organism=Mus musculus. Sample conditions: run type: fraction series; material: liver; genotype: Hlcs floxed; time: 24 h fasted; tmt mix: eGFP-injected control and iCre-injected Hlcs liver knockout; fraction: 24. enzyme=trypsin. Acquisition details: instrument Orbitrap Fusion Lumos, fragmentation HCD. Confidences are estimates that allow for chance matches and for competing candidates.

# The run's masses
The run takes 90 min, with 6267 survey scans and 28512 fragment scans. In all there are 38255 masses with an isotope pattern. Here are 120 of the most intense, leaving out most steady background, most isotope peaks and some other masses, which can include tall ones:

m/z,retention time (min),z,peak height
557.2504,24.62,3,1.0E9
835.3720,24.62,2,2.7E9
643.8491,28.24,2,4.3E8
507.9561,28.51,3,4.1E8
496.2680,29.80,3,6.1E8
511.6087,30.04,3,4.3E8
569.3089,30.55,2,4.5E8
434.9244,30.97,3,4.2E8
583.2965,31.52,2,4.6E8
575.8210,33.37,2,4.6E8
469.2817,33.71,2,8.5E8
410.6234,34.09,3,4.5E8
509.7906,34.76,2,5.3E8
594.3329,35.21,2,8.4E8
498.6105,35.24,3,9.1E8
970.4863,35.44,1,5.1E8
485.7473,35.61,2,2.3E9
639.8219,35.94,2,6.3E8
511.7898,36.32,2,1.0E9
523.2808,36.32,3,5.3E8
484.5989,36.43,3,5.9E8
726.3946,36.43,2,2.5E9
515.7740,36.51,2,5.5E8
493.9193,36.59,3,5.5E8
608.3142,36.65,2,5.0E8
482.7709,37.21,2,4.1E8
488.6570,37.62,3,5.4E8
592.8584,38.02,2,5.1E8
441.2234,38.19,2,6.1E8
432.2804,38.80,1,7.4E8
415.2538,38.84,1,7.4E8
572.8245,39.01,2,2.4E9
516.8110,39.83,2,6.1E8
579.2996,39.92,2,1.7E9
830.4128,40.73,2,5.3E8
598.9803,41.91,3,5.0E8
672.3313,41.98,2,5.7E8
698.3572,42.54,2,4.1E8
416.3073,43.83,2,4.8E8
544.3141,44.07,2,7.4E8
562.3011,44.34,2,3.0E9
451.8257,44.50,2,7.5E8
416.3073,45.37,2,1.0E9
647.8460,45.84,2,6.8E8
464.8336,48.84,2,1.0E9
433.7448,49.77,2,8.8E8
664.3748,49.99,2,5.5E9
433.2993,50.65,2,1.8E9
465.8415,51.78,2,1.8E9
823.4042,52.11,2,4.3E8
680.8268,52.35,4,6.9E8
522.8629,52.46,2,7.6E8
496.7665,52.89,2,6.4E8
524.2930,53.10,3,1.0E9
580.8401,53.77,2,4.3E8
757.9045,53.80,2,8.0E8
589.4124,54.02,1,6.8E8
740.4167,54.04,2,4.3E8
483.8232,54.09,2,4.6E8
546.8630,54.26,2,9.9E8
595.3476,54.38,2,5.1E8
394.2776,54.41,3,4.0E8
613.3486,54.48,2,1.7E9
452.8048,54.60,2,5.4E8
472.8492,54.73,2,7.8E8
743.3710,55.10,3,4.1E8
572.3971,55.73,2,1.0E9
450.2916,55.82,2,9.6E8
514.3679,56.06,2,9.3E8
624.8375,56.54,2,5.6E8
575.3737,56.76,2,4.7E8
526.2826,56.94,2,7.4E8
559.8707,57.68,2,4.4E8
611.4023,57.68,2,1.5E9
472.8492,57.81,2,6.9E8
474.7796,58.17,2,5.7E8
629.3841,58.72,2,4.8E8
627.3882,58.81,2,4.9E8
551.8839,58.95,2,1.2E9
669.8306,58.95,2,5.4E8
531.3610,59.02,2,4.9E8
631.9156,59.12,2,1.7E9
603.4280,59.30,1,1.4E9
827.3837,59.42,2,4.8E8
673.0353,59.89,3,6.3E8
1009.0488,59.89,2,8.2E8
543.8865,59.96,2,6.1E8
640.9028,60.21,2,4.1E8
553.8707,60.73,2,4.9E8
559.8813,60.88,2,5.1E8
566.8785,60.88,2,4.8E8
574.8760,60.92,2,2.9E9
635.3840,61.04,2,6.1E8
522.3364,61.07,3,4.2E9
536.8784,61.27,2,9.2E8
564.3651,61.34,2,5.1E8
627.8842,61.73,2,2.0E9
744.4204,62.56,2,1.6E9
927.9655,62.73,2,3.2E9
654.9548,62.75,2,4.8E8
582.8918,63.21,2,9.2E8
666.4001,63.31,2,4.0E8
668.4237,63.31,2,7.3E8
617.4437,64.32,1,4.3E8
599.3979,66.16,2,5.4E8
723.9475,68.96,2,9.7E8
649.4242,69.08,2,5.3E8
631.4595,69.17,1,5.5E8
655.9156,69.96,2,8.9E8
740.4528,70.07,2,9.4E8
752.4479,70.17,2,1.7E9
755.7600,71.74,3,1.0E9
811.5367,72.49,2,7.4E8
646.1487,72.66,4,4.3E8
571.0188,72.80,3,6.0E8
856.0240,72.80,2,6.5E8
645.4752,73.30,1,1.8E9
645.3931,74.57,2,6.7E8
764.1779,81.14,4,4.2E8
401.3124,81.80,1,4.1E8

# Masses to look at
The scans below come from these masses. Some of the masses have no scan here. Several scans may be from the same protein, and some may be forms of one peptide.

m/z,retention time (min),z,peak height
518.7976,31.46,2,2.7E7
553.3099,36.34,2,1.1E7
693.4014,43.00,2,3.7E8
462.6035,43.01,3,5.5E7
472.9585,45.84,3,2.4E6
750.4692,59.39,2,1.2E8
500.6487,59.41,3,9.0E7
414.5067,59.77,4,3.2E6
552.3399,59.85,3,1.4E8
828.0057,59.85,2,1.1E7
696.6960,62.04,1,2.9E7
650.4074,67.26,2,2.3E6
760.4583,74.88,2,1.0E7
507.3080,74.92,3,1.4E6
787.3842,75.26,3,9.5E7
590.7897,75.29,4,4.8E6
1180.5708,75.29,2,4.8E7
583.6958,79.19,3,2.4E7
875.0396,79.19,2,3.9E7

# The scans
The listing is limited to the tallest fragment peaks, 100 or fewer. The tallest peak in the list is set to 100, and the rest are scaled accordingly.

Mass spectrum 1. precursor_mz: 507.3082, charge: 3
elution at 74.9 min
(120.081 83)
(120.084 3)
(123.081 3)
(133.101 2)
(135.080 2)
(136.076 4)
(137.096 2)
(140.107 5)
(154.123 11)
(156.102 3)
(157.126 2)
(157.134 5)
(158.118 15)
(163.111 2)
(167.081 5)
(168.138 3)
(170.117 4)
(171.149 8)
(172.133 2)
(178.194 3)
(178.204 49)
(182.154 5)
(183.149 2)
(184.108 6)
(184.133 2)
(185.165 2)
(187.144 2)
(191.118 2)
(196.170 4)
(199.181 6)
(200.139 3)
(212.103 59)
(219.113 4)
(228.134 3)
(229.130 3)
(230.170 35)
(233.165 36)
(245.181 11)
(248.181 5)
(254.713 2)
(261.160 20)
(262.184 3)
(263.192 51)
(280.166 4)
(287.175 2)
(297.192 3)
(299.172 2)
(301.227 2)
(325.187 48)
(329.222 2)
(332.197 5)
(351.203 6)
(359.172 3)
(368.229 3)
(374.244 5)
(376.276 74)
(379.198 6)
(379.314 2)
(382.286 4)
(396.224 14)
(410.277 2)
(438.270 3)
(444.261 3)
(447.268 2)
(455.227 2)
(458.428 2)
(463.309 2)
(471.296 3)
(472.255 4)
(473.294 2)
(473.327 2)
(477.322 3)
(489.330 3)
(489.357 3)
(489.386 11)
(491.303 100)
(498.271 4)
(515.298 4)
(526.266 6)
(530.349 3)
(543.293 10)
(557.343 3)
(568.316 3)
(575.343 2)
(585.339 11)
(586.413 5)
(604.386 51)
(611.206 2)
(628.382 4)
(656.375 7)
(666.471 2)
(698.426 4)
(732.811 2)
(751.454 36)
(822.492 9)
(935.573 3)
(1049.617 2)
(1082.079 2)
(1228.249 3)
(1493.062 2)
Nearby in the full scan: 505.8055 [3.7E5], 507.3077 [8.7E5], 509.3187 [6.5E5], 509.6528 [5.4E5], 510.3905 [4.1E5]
Candidate sequences:
1) FLIPNLAFIDK[TMT6plex], 99%
Protein: Protein NipSnap homolog 3B (Nipsnap3b, Q9CQE1)
Ion assignments:
491.303	y_2
120.081	immonium F
376.276	y_1
212.103	int(PN)
604.386	y_3
325.187	int(IPN)
751.454	y_4
233.165	a_2
230.170	cleaved tag
261.160	b_2
396.224	int(PNLA)
585.339	b_5
543.293	int(PNLAF)
822.492	y_5
656.375	int(PNLAFI)
184.108	int(PN-CO)
374.244	b_3
332.197	int(LAF)
219.113	int(AF)
698.426	b_6
935.573	y_6
228.134	int(NL)
568.316	b_5-NH3
200.139	int(NL-CO)
471.296	b_4
438.270	int(LIPN)
557.343	a_5
1049.617	y_7
299.172	int(NLA)
191.118	int(AF-CO)
473.294	y_2-H2O

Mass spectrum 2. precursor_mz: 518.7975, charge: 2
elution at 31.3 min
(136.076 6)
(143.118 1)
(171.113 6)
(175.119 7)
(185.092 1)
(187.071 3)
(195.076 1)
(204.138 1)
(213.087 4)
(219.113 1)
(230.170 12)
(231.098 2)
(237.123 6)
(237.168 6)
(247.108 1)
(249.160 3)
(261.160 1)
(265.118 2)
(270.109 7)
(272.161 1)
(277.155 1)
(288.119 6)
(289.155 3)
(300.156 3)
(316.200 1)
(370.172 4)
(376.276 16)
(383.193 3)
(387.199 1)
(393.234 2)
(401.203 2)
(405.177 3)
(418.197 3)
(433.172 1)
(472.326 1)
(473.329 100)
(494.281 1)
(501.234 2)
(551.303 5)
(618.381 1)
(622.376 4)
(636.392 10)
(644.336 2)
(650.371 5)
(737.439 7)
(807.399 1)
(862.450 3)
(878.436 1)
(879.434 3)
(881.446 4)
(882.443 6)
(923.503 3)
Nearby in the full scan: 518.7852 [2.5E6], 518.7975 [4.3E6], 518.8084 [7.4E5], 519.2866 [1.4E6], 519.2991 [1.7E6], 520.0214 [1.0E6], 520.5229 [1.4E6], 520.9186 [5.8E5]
Candidate sequences:
1) LGETYPK[TMT6plex], 99%
Protein: Aminopeptidase B (Rnpep, Q8VCT3)
Ion assignments:
473.329	y_2
376.276	y_1
230.170	cleaved tag
636.392	y_3
270.109	int(GET-H2O)
737.439	y_4
171.113	b_2
237.123	int(TY-CO)
136.076	immonium Y
288.119	int(GET)
213.087	int(ET-H2O)
300.156	b_3
187.071	int(GE)
383.193	b_4-H2O
923.503	y_6
265.118	int(TY)
231.098	int(ET)
401.203	b_4
143.118	a_2
247.108	int(TY-H2O)
618.381	y_3-H2O
272.161	a_3

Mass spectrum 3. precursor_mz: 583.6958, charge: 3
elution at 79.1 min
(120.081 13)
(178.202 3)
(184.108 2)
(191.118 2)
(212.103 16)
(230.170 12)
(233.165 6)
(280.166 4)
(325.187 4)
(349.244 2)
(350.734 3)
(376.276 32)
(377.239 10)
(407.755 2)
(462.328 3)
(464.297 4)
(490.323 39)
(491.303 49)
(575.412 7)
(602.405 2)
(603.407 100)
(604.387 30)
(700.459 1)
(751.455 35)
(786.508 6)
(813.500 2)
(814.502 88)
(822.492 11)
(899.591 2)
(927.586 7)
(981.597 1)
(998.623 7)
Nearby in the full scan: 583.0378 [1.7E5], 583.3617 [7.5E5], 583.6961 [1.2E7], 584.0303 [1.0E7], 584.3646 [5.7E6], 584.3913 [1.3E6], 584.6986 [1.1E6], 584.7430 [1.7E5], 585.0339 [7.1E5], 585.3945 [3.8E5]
Against scan 1, this peptide measures about 229.16 Da heavier. The peaks in common include that scan's y_1, y_2, y_3, y_4 and y_5. Moved by the same mass: scan 1's b_2 to 490.323, b_3 to 603.407, b_4 to 700.459, b_5 to 814.502, b_6 to 927.586.
Candidate sequences:
1) [TMT6plex]-FLIPNLAFIDK[TMT6plex], 99%
Protein: Protein NipSnap homolog 3B (Nipsnap3b, Q9CQE1)
Ion assignments:
603.407	b_3
814.502	b_5
491.303	y_2
490.323	b_2
751.455	y_4
376.276	y_1
604.387	y_3
212.103	int(PN)
120.081	immonium F
230.170	cleaved tag
822.492	y_5
377.239	b_1
998.623	b_7
927.586	b_6
575.412	a_3
786.508	a_5
325.187	int(IPN)
462.328	a_2
899.591	a_6
349.244	a_1
184.108	int(PN-CO)
700.459	b_4
981.597	b_7-NH3

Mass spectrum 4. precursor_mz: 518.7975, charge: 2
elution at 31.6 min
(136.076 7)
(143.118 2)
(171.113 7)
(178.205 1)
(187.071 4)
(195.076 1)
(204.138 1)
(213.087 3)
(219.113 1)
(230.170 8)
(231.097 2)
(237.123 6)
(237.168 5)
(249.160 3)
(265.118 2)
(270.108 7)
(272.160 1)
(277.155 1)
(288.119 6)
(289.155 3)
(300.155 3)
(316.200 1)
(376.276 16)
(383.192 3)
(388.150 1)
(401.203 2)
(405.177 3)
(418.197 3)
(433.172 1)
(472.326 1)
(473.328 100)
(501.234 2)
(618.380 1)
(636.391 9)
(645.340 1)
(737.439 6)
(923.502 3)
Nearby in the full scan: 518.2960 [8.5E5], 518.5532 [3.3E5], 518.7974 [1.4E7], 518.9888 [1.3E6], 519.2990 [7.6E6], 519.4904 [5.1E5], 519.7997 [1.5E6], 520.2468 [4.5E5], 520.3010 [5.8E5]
Same precursor as scan 2 and at about the same time. Shared peaks include scan 2's b_2, b_3, b_4, y_1, y_2, y_3, y_4 and y_6.
Candidate sequences:
1) LGETYPK[TMT6plex], 99%
Protein: Aminopeptidase B (Rnpep, Q8VCT3)
Ion assignments:
473.328	y_2
376.276	y_1
636.391	y_3
230.170	cleaved tag
270.108	int(GET-H2O)
136.076	immonium Y
171.113	b_2
288.119	int(GET)
237.123	int(TY-CO)
737.439	y_4
187.071	int(GE)
213.087	int(ET-H2O)
300.155	b_3
923.502	y_6
383.192	b_4-H2O
231.097	int(ET)
265.118	int(TY)
401.203	b_4
143.118	a_2
618.380	y_3-H2O
272.160	a_3

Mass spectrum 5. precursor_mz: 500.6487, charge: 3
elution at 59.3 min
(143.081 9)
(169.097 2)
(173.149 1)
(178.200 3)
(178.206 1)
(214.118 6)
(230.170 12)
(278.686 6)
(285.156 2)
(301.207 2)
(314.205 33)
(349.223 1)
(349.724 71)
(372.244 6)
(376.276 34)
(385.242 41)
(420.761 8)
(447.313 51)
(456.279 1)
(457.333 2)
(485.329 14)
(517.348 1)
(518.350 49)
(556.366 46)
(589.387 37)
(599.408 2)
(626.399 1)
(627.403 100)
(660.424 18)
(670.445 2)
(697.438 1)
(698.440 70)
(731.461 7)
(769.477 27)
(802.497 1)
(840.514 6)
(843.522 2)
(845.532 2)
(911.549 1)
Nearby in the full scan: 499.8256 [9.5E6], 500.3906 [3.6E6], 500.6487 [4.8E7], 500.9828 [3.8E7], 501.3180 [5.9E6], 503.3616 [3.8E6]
Candidate sequences:
1) [TMT6plex]-AAIAAAAAAAAAK[TMT6plex], 99%
Protein: Large ribosomal subunit protein eL14 (Rpl14, Q9CR57)
Ion assignments:
627.403	b_5
698.440	b_6
447.313	y_2
518.350	y_3
556.366	b_4
589.387	y_4
376.276	y_1
769.477	b_7
660.424	y_5
485.329	b_3
230.170	cleaved tag
143.081	int(AA)
731.461	y_6
372.244	b_2
840.514	b_8
214.118	int(AAA)
670.445	a_6
599.408	a_5
301.207	b_1
457.333	a_3
285.156	int(AAAA)
911.549	b_9
802.497	y_7

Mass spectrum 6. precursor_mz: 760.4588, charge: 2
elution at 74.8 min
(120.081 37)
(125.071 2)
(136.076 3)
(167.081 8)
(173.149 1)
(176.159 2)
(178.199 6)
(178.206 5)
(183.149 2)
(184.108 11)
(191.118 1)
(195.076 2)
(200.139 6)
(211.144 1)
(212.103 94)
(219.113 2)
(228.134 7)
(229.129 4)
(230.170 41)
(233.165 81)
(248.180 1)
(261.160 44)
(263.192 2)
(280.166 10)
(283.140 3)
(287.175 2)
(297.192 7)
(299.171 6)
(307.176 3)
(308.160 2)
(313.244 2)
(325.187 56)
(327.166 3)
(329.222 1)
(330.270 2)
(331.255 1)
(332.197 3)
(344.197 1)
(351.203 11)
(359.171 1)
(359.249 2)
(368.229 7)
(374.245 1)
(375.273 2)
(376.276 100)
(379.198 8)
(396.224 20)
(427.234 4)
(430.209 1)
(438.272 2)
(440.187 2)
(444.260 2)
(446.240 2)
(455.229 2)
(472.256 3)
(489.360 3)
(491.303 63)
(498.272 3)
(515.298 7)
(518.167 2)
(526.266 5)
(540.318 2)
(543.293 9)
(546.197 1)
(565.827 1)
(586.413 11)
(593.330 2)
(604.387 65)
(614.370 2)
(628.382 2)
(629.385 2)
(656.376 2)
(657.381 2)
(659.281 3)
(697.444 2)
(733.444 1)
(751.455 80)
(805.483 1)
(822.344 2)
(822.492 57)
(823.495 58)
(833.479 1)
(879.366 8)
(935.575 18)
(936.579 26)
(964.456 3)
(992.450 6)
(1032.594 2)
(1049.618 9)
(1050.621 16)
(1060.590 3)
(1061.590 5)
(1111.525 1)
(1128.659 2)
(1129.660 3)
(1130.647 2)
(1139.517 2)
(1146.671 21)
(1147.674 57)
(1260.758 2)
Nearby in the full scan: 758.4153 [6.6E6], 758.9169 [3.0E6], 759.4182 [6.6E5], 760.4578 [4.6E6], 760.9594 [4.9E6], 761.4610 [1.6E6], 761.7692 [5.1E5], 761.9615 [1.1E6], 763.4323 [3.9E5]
Same neutral mass as scan 1, at another charge and at about the same time. The peaks in common include scan 1's b_3, y_1, y_2, y_3, y_4, y_5, y_6 and y_7.
Candidate sequences:
1) FLIPNLAFIDK[TMT6plex], 99%
Protein: Protein NipSnap homolog 3B (Nipsnap3b, Q9CQE1)
Ion assignments:
376.276	y_1
212.103	int(PN)
233.165	a_2
751.455	y_4
604.387	y_3
491.303	y_2
823.495	y_5 isotope
822.492	y_5
325.187	int(IPN)
261.160	b_2
230.170	cleaved tag
120.081	immonium F
1146.671	y_8
396.224	int(PNLA)
935.575	y_6
184.108	int(PN-CO)
543.293	int(PNLAF)
1049.618	y_7
228.134	int(NL)
299.171	int(NLA)
200.139	int(NL-CO)
332.197	int(LAF)
1032.594	y_7-NH3
359.249	y_1-NH3
219.113	int(AF)
438.272	int(LIPN)
656.376	int(PNLAFI)
1128.659	y_8-H2O
446.240	int(NLAF)
183.149	int(IP-CO)
211.144	int(IP)
374.245	b_3
191.118	int(AF-CO)
733.444	y_4-H2O

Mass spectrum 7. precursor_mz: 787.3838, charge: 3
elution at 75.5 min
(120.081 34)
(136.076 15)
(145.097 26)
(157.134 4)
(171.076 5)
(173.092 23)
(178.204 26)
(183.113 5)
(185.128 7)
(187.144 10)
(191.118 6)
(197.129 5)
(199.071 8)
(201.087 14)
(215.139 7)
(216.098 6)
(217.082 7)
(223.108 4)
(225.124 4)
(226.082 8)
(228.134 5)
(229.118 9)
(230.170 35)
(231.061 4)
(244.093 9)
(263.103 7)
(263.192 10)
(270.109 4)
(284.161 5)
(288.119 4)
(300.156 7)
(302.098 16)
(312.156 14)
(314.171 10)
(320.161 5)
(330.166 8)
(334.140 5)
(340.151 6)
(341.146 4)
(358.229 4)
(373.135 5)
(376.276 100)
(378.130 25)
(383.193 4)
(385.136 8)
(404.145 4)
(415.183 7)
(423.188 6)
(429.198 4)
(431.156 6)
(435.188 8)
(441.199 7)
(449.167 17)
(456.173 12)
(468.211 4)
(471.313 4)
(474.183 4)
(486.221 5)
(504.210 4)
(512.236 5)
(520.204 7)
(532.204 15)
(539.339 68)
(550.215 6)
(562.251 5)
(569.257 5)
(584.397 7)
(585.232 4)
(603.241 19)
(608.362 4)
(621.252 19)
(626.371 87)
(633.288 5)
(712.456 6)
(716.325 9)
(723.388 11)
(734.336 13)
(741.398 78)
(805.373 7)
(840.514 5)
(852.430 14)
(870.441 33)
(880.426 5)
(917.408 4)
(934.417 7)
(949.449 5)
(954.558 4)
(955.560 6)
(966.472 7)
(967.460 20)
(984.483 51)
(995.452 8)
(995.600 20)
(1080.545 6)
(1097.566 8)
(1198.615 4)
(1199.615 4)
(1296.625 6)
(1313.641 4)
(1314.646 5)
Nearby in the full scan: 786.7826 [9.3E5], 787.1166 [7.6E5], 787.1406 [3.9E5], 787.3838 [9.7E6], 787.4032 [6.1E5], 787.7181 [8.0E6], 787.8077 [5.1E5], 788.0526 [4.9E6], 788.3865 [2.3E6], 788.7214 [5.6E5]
Candidate sequences:
1) TAFDDAIAELDTLNEDSYK[TMT6plex], 99%
Protein: 14-3-3 protein gamma (Ywhag, P61982)
Ion assignments:
376.276	y_1
626.371	y_3
741.398	y_4
539.339	y_2
984.483	y_6
230.170	cleaved tag
120.081	immonium F
870.441	y_5
145.097	a_2
378.130	int(FDD)
173.092	b_2
967.460	y_6-NH3
621.252	b_6
603.241	b_6-H2O
449.167	int(AFDD)
302.098	int(DDA)
136.076	immonium Y
532.204	b_5-H2O
852.430	y_5-H2O
312.156	int(LDT-H2O)
201.087	int(AE)
734.336	b_7
723.388	y_4-H2O
314.171	int(IAE)
187.144	int(TL-CO)
244.093	int(NE)
229.118	int(LD)
716.325	b_7-H2O
199.071	int(DT-H2O)
226.082	int(NE-H2O)
330.166	int(LDT)
1097.566	y_7
435.188	b_4
263.103	int(FD)
217.082	int(DT)
966.472	y_6-H2O
805.373	b_8
185.128	int(AI)
415.183	int(DDAI)
300.156	int(DAI)
934.417	b_9
215.139	int(TL)
550.215	b_5
216.098	int(NE-CO)
1080.545	y_7-NH3
1296.625	y_9-NH3
334.140	int(AFD)
228.134	int(LN)
197.129	int(TL-H2O)
1314.646	y_9 isotope
320.161	b_3
429.198	int(AELD)
157.134	int(AI-CO)
1313.641	y_9
1199.615	y_8 isotope
1198.615	y_8
608.362	y_3-H2O
231.061	int(DD)

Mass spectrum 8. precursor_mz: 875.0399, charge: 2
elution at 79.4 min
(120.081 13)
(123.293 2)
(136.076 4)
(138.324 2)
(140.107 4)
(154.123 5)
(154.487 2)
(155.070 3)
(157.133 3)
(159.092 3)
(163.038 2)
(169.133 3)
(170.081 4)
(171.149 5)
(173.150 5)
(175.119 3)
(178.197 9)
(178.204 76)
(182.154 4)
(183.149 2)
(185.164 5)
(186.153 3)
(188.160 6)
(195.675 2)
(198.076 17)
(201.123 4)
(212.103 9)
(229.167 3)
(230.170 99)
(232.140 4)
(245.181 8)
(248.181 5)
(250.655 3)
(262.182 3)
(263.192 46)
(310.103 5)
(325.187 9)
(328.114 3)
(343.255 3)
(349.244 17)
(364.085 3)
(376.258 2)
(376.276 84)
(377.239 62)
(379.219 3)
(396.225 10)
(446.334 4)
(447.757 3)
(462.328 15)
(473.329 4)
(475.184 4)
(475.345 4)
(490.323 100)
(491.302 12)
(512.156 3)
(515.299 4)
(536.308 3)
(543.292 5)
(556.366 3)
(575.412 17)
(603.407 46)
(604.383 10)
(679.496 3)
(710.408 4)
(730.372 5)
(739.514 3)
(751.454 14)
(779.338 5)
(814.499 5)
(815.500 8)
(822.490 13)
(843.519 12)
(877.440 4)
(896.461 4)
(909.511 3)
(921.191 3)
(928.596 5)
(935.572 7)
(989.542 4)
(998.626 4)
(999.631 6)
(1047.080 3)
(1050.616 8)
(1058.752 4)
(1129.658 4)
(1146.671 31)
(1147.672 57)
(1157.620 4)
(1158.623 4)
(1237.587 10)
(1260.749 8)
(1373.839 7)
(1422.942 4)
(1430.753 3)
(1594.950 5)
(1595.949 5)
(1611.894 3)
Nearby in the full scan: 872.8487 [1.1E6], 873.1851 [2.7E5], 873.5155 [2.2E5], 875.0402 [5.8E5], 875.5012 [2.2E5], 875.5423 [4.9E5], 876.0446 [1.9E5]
The same neutral mass as scan 3, in a different charge state and at about the same time. Recurring here: that scan's b_3, b_5, b_7, y_1, y_2, y_3, y_4 and y_5.
Candidate sequences:
1) [TMT6plex]-FLIPNLAFIDK[TMT6plex], 99%
Protein: Protein NipSnap homolog 3B (Nipsnap3b, Q9CQE1)
Ion assignments:
490.323	b_2
230.170	cleaved tag
376.276	y_1
377.239	b_1
603.407	b_3
1146.671	y_8
575.412	a_3
349.244	a_1
462.328	a_2
751.454	y_4
822.490	y_5
120.081	immonium F
491.302	y_2
396.225	int(PNLA)
604.383	y_3
325.187	int(IPN)
212.103	int(PN)
935.572	y_6
543.292	int(PNLAF)
814.499	b_5
998.626	b_7

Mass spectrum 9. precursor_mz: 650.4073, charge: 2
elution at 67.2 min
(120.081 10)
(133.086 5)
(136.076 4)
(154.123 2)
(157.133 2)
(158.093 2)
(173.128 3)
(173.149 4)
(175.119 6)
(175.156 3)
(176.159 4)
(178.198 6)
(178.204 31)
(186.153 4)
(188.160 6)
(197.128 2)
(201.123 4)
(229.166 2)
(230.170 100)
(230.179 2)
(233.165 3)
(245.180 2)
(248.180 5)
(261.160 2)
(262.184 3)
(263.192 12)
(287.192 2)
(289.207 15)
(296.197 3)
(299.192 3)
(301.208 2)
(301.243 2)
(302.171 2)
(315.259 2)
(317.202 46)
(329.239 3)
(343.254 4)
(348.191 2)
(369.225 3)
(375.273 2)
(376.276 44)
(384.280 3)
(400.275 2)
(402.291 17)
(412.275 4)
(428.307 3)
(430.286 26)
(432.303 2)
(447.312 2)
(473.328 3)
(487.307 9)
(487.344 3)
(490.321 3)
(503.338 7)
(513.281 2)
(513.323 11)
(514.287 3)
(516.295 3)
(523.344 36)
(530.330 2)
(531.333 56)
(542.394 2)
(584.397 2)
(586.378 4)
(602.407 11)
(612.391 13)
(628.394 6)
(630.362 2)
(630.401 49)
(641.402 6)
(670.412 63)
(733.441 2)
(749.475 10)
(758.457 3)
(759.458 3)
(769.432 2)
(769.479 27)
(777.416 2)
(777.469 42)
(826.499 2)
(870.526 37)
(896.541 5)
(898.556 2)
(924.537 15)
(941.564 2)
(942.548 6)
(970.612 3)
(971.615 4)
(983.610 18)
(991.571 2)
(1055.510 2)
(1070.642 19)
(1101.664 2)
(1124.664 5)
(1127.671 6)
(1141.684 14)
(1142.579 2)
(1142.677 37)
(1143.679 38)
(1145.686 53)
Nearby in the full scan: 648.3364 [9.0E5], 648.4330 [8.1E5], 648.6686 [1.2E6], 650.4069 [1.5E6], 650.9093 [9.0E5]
Candidate sequences:
1) [TMT6plex]-SITVFFK[TMT6plex], 99%
Protein: Monocarboxylate transporter 1 (Slc16a1, P53986)
Ion assignments:
230.170	cleaved tag
670.412	y_3
531.333	b_3
630.401	b_4
317.202	b_1
376.276	y_1
777.469	b_5
870.526	y_5
523.344	y_2
769.479	y_4
430.286	b_2
983.610	y_6
402.291	a_2
289.207	a_1
924.537	b_6
612.391	b_4-H2O
513.323	b_3-H2O
602.407	a_4
749.475	a_5
120.081	immonium F
503.338	a_3
641.402	precursor-H2O++
896.541	a_6
201.123	int(TV)
412.275	b_2-H2O
759.458	b_5-H2O
173.128	int(TV-CO)
348.191	int(TVF)

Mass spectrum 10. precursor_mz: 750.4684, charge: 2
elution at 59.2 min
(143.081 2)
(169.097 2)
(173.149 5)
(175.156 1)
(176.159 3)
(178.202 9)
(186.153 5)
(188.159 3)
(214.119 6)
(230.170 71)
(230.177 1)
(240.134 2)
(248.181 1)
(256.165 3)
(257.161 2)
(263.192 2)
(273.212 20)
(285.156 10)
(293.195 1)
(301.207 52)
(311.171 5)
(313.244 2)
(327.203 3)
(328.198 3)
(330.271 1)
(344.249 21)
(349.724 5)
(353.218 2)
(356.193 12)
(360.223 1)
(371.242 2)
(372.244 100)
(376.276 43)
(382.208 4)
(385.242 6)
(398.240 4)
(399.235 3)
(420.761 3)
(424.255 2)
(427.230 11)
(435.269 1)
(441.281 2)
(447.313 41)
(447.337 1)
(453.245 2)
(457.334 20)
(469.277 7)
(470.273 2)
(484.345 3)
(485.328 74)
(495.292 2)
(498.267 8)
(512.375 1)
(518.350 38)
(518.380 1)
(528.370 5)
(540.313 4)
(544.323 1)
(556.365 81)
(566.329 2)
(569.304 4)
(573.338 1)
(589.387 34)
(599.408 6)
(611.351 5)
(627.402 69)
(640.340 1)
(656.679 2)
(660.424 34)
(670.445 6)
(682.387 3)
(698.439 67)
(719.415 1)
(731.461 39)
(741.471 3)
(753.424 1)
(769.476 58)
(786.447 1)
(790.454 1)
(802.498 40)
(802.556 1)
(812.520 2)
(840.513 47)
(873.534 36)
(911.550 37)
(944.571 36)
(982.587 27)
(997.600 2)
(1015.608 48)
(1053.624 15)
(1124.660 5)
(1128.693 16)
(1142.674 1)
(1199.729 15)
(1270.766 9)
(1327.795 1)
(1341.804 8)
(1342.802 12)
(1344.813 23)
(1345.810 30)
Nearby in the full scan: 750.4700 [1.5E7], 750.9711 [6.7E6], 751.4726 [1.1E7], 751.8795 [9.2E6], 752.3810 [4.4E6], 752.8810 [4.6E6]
The same neutral mass as scan 5, in a different charge state and at about the same time. Shared peaks include scan 5's b_9, y_1, y_2, y_3, y_4, y_5, y_6 and y_7.
Candidate sequences:
1) [TMT6plex]-AAIAAAAAAAAAK[TMT6plex], 99%
Protein: Large ribosomal subunit protein eL14 (Rpl14, Q9CR57)
Ion assignments:
372.244	b_2
556.365	b_4
485.328	b_3
230.170	cleaved tag
627.402	b_5
698.439	b_6
769.476	b_7
301.207	b_1
1015.608	y_10
840.513	b_8
376.276	y_1
447.313	y_2
802.498	y_7
731.461	y_6
518.350	y_3
911.550	b_9
944.571	y_9
873.534	y_8
589.387	y_4
660.424	y_5
982.587	b_10
344.249	a_2
273.212	a_1
457.334	a_3
1128.693	y_11
1199.729	y_12
1053.624	b_11
285.156	int(AAAA)
599.408	a_5
214.119	int(AAA)
670.445	a_6
1124.660	b_12
528.370	a_4
256.165	int(AIA)
327.203	int(AIAA)
143.081	int(AA)
812.520	a_8

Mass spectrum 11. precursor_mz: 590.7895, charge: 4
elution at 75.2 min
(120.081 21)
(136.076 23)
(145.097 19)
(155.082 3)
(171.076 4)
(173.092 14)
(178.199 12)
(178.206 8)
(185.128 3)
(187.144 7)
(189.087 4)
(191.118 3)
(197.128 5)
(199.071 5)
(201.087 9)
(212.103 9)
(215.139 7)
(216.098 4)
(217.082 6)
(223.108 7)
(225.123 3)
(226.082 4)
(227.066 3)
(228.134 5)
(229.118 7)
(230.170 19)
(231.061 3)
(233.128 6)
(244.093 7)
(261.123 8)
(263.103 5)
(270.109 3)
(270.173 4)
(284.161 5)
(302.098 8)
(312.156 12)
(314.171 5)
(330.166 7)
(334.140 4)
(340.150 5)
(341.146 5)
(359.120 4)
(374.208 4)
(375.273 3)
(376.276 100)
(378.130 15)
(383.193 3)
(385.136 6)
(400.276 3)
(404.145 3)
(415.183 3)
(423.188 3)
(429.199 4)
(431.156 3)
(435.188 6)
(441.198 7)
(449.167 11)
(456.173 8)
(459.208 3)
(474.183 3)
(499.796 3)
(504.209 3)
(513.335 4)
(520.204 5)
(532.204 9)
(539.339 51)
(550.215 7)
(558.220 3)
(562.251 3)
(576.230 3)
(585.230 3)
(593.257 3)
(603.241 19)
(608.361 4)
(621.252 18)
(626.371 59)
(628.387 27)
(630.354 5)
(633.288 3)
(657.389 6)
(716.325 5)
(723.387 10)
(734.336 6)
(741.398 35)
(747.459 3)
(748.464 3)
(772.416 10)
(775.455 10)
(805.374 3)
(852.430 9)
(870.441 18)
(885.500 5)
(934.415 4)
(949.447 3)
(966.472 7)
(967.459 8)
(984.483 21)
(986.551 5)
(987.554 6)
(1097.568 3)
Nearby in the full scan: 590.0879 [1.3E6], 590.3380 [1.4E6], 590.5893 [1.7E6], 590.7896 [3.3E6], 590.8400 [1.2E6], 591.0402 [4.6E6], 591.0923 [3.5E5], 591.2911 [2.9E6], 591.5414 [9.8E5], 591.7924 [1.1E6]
Same neutral mass as scan 7, at another charge and at about the same time. Recurring here: scan 7's b_9, y_1, y_2, y_3, y_4, y_5, y_6 and y_7.
Candidate sequences:
1) TAFDDAIAELDTLNEDSYK[TMT6plex], 99%
Protein: 14-3-3 protein gamma (Ywhag, P61982)
Ion assignments:
376.276	y_1
626.371	y_3
539.339	y_2
741.398	y_4
136.076	immonium Y
120.081	immonium F
984.483	y_6
230.170	cleaved tag
145.097	a_2
603.241	b_6-H2O
621.252	b_6
870.441	y_5
378.130	int(FDD)
173.092	b_2
312.156	int(LDT-H2O)
449.167	int(AFDD)
723.387	y_4-H2O
201.087	int(AE)
852.430	y_5-H2O
532.204	b_5-H2O
967.459	y_6-NH3
302.098	int(DDA)
244.093	int(NE)
966.472	y_6-H2O
229.118	int(LD)
550.215	b_5
330.166	int(LDT)
187.144	int(TL-CO)
215.139	int(TL)
217.082	int(DT)
734.336	b_7
435.188	b_4
199.071	int(DT-H2O)
228.134	int(LN)
314.171	int(IAE)
197.128	int(TL-H2O)
716.325	b_7-H2O
263.103	int(FD)
270.173	y_2++
216.098	int(NE-CO)
189.087	int(DT-CO)
429.199	int(AELD)
226.082	int(NE-H2O)
334.140	int(AFD)
934.415	b_9
359.120	int(NED)
608.361	y_3-H2O
1097.568	y_7
415.183	int(DDAI)
805.374	b_8
593.257	a_6
231.061	int(DD)
459.208	int(ELDT)
155.082	b_2-H2O
185.128	int(AI)

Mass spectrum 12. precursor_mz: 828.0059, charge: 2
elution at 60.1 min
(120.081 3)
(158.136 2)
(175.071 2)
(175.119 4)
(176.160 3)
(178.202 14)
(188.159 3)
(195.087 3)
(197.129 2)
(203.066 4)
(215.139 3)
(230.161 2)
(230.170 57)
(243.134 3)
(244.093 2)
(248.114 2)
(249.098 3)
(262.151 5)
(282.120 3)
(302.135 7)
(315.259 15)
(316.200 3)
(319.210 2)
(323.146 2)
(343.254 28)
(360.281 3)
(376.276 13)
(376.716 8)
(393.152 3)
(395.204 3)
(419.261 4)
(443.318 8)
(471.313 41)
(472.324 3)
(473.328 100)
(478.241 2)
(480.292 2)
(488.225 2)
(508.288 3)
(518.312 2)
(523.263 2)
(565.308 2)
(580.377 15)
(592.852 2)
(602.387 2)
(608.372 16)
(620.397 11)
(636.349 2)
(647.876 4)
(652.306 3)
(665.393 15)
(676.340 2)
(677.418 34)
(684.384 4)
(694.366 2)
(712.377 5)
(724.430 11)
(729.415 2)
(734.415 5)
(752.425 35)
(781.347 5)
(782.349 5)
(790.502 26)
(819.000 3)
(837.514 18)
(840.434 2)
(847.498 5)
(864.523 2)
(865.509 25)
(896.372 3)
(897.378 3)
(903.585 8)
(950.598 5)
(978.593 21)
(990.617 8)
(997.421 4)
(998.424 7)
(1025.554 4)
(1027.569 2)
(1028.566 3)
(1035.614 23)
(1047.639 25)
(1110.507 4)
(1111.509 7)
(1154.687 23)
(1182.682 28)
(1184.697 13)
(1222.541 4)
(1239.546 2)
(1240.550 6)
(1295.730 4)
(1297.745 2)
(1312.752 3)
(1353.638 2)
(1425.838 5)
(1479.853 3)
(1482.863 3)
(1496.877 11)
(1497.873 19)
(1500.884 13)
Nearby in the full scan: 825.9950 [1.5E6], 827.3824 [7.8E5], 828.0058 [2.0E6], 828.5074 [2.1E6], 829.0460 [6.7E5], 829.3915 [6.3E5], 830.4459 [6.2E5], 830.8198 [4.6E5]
Candidate sequences:
1) [TMT6plex]-LQHGSILGFPK[TMT6plex], 99%
Protein: Glutamate dehydrogenase 1, mitochondrial (Glud1, P26443)
Ion assignments:
473.328	y_2
230.170	cleaved tag
471.313	b_2
752.425	b_5
677.418	y_4
343.254	b_1
1182.682	b_9
790.502	y_5
865.509	b_6
1047.639	y_8
1035.614	b_8
1154.687	a_9
978.593	b_7
837.514	a_6
608.372	b_3
665.393	b_4
315.259	a_1
580.377	a_3
1184.697	y_9
376.276	y_1
620.397	y_3
724.430	a_5
443.318	a_2
376.716	b_5++
903.585	y_6
990.617	y_7
734.415	b_5-H2O
847.498	b_6-H2O
950.598	a_7
647.876	y_10-H2O++
1295.730	y_10-NH3
819.000	precursor-H2O++
120.081	immonium F
1312.752	y_10
395.204	int(HGSI)
282.120	int(HGS)
195.087	int(HG)
518.312	b_8++
602.387	y_3-H2O
592.852	y_9++
323.146	int(QHG)

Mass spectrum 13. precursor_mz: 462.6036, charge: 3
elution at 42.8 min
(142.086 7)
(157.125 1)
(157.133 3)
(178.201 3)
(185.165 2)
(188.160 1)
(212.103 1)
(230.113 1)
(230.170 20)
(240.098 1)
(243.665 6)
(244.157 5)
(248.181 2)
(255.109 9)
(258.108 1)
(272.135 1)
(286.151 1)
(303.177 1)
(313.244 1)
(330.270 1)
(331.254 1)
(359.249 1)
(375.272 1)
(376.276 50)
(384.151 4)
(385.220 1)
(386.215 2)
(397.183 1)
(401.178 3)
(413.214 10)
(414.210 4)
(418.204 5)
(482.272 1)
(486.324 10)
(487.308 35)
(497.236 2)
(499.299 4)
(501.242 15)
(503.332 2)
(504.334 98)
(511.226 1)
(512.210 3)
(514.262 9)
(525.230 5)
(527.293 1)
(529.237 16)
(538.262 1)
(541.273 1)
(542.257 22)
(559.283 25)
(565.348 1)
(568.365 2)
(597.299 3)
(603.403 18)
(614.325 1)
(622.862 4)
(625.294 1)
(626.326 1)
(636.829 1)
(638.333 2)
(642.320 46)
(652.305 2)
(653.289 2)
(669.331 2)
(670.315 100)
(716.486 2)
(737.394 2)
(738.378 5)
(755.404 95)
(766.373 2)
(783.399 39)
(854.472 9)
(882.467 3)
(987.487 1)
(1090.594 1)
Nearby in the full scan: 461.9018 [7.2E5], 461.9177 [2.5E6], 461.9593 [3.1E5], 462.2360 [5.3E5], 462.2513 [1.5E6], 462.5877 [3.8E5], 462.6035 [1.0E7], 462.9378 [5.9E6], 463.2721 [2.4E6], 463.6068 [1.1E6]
Candidate sequences:
1) [Acetyl]-VDREQLVQK[TMT6plex], 99%
Protein: 14-3-3 protein gamma (Ywhag, P61982)
Ion assignments:
670.315	b_5
504.334	y_2
755.404	a_6
376.276	y_1
642.320	a_5
783.399	b_6
487.308	y_2-NH3
542.257	b_4
230.170	cleaved tag
603.403	y_3
529.237	int(DREQ)
486.324	y_2-H2O
413.214	b_3
514.262	a_4
854.472	a_7
142.086	b_1
244.157	y_2-NH3++
525.230	b_4-NH3
622.862	y_8++
414.210	int(REQ)
882.467	b_7
401.178	int(DRE)
766.373	b_6-NH3
716.486	y_4
652.305	b_5-H2O
653.289	b_5-NH3
230.113	int(EQ-CO)
286.151	int(RE)
565.348	y_7++
385.220	a_3
359.249	y_1-NH3
527.293	int(REQL)
258.108	int(EQ)
272.135	int(DR)
240.098	int(EQ-H2O)

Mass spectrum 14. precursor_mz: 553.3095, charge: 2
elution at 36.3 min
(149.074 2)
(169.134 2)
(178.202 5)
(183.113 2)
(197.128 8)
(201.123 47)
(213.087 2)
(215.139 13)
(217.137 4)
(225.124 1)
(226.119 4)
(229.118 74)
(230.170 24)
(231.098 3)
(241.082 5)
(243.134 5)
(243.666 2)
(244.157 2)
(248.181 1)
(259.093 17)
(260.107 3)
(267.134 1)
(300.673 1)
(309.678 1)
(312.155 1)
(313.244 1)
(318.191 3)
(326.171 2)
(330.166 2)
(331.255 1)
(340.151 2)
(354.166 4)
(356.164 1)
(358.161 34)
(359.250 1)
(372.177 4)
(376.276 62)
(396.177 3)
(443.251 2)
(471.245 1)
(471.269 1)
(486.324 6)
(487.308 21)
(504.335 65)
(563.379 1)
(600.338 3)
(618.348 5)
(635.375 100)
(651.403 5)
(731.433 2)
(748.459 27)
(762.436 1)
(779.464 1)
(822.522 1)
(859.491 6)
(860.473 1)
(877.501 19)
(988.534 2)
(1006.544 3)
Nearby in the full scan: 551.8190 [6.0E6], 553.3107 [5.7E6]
Candidate sequences:
1) VEEIMQK[TMT6plex], 99%
Protein: Protein phosphatase 1B (Ppm1b, P36993)
Ion assignments:
635.375	y_3
229.118	b_2
504.335	y_2
376.276	y_1
201.123	a_2
358.161	b_3
748.459	y_4
230.170	cleaved tag
487.308	y_2-NH3
877.501	y_5
259.093	int(EE)
215.139	int(EI-CO)
859.491	y_5-H2O
486.324	y_2-H2O
241.082	int(EE-H2O)
243.134	int(EI)
618.348	y_3-NH3
372.177	int(EEI)
354.166	int(EEI-H2O)
231.098	int(EE-CO)
260.107	int(MQ)
1006.544	y_6
330.166	a_3
988.534	y_6-H2O
340.151	b_3-H2O
443.251	a_4
731.433	y_4-NH3
359.250	y_1-NH3
471.245	b_4
225.124	int(EI-H2O)
860.473	y_5-NH3

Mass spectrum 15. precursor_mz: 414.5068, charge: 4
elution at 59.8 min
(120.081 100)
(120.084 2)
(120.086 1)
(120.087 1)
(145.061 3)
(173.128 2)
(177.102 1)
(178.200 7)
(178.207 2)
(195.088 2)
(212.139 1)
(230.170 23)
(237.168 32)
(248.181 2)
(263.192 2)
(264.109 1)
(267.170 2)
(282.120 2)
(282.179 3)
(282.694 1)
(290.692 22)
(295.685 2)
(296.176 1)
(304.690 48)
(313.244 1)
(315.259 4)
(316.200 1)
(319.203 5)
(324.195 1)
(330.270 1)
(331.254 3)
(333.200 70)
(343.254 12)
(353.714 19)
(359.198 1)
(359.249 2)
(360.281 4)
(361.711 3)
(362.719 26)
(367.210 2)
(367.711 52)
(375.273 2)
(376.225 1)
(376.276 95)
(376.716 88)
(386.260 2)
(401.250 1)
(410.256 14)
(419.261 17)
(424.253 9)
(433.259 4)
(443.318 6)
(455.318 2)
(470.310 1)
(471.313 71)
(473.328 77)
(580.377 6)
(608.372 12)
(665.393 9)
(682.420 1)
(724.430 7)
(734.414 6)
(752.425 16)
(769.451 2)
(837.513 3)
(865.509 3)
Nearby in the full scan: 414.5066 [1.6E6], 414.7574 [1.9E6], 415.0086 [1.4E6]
Same neutral mass as scan 12, in a different charge state and at about the same time. The peaks in common include that scan's b_2, b_3, b_4, b_5, b_5++, b_6, y_1 and y_2.
Candidate sequences:
1) [TMT6plex]-LQHGSILGFPK[TMT6plex], 99%
Protein: Glutamate dehydrogenase 1, mitochondrial (Glud1, P26443)
Ion assignments:
120.081	immonium F
376.276	y_1
376.716	b_5++
473.328	y_2
471.313	b_2
333.200	b_4++
367.711	b_5-H2O++
304.690	b_3++
237.168	y_2++
230.170	cleaved tag
752.425	b_5
343.254	b_1
608.372	b_3
424.253	b_6-H2O++
665.393	b_4
724.430	a_5
734.414	b_5-H2O
580.377	a_3
443.318	a_2
433.259	b_6++
315.259	a_1
865.509	b_6
837.513	a_6
145.061	int(GS)
359.249	y_1-NH3
195.088	int(HG)
282.120	int(HGS)
295.685	b_3-H2O++
455.318	y_2-H2O
296.176	b_3-NH3++
264.109	int(HGS-H2O)
324.195	b_4-H2O++

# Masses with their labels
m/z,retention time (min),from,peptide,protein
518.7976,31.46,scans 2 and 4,LGETYPK[TMT6plex],Rnpep
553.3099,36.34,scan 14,VEEIMQK[TMT6plex],Ppm1b
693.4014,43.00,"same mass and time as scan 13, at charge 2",[Acetyl]-VDREQLVQK[TMT6plex],Ywhag
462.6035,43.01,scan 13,[Acetyl]-VDREQLVQK[TMT6plex],Ywhag
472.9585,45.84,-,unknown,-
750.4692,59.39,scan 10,[TMT6plex]-AAIAAAAAAAAAK[TMT6plex],Rpl14
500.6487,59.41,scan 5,[TMT6plex]-AAIAAAAAAAAAK[TMT6plex],Rpl14
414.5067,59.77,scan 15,[TMT6plex]-LQHGSILGFPK[TMT6plex],Glud1
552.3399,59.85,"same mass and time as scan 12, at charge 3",[TMT6plex]-LQHGSILGFPK[TMT6plex],Glud1
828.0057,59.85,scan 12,[TMT6plex]-LQHGSILGFPK[TMT6plex],Glud1
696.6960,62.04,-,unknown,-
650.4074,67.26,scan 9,[TMT6plex]-SITVFFK[TMT6plex],Slc16a1
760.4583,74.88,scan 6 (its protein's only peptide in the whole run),FLIPNLAFIDK[TMT6plex],Nipsnap3b (rests on one peptide)
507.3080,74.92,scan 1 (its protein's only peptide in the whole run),FLIPNLAFIDK[TMT6plex],Nipsnap3b (rests on one peptide)
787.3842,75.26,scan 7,TAFDDAIAELDTLNEDSYK[TMT6plex],Ywhag
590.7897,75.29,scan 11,TAFDDAIAELDTLNEDSYK[TMT6plex],Ywhag
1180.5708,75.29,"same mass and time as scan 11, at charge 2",TAFDDAIAELDTLNEDSYK[TMT6plex],Ywhag
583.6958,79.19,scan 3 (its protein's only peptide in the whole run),[TMT6plex]-FLIPNLAFIDK[TMT6plex],Nipsnap3b (rests on one peptide)
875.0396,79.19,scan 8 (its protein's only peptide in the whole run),[TMT6plex]-FLIPNLAFIDK[TMT6plex],Nipsnap3b (rests on one peptide)

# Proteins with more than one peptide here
- Scans 7, 11 and 13: 2 peptides of 14-3-3 protein gamma (Ywhag, P61982). These scans cover residues 2-10 and 199-217 of its 247 residues.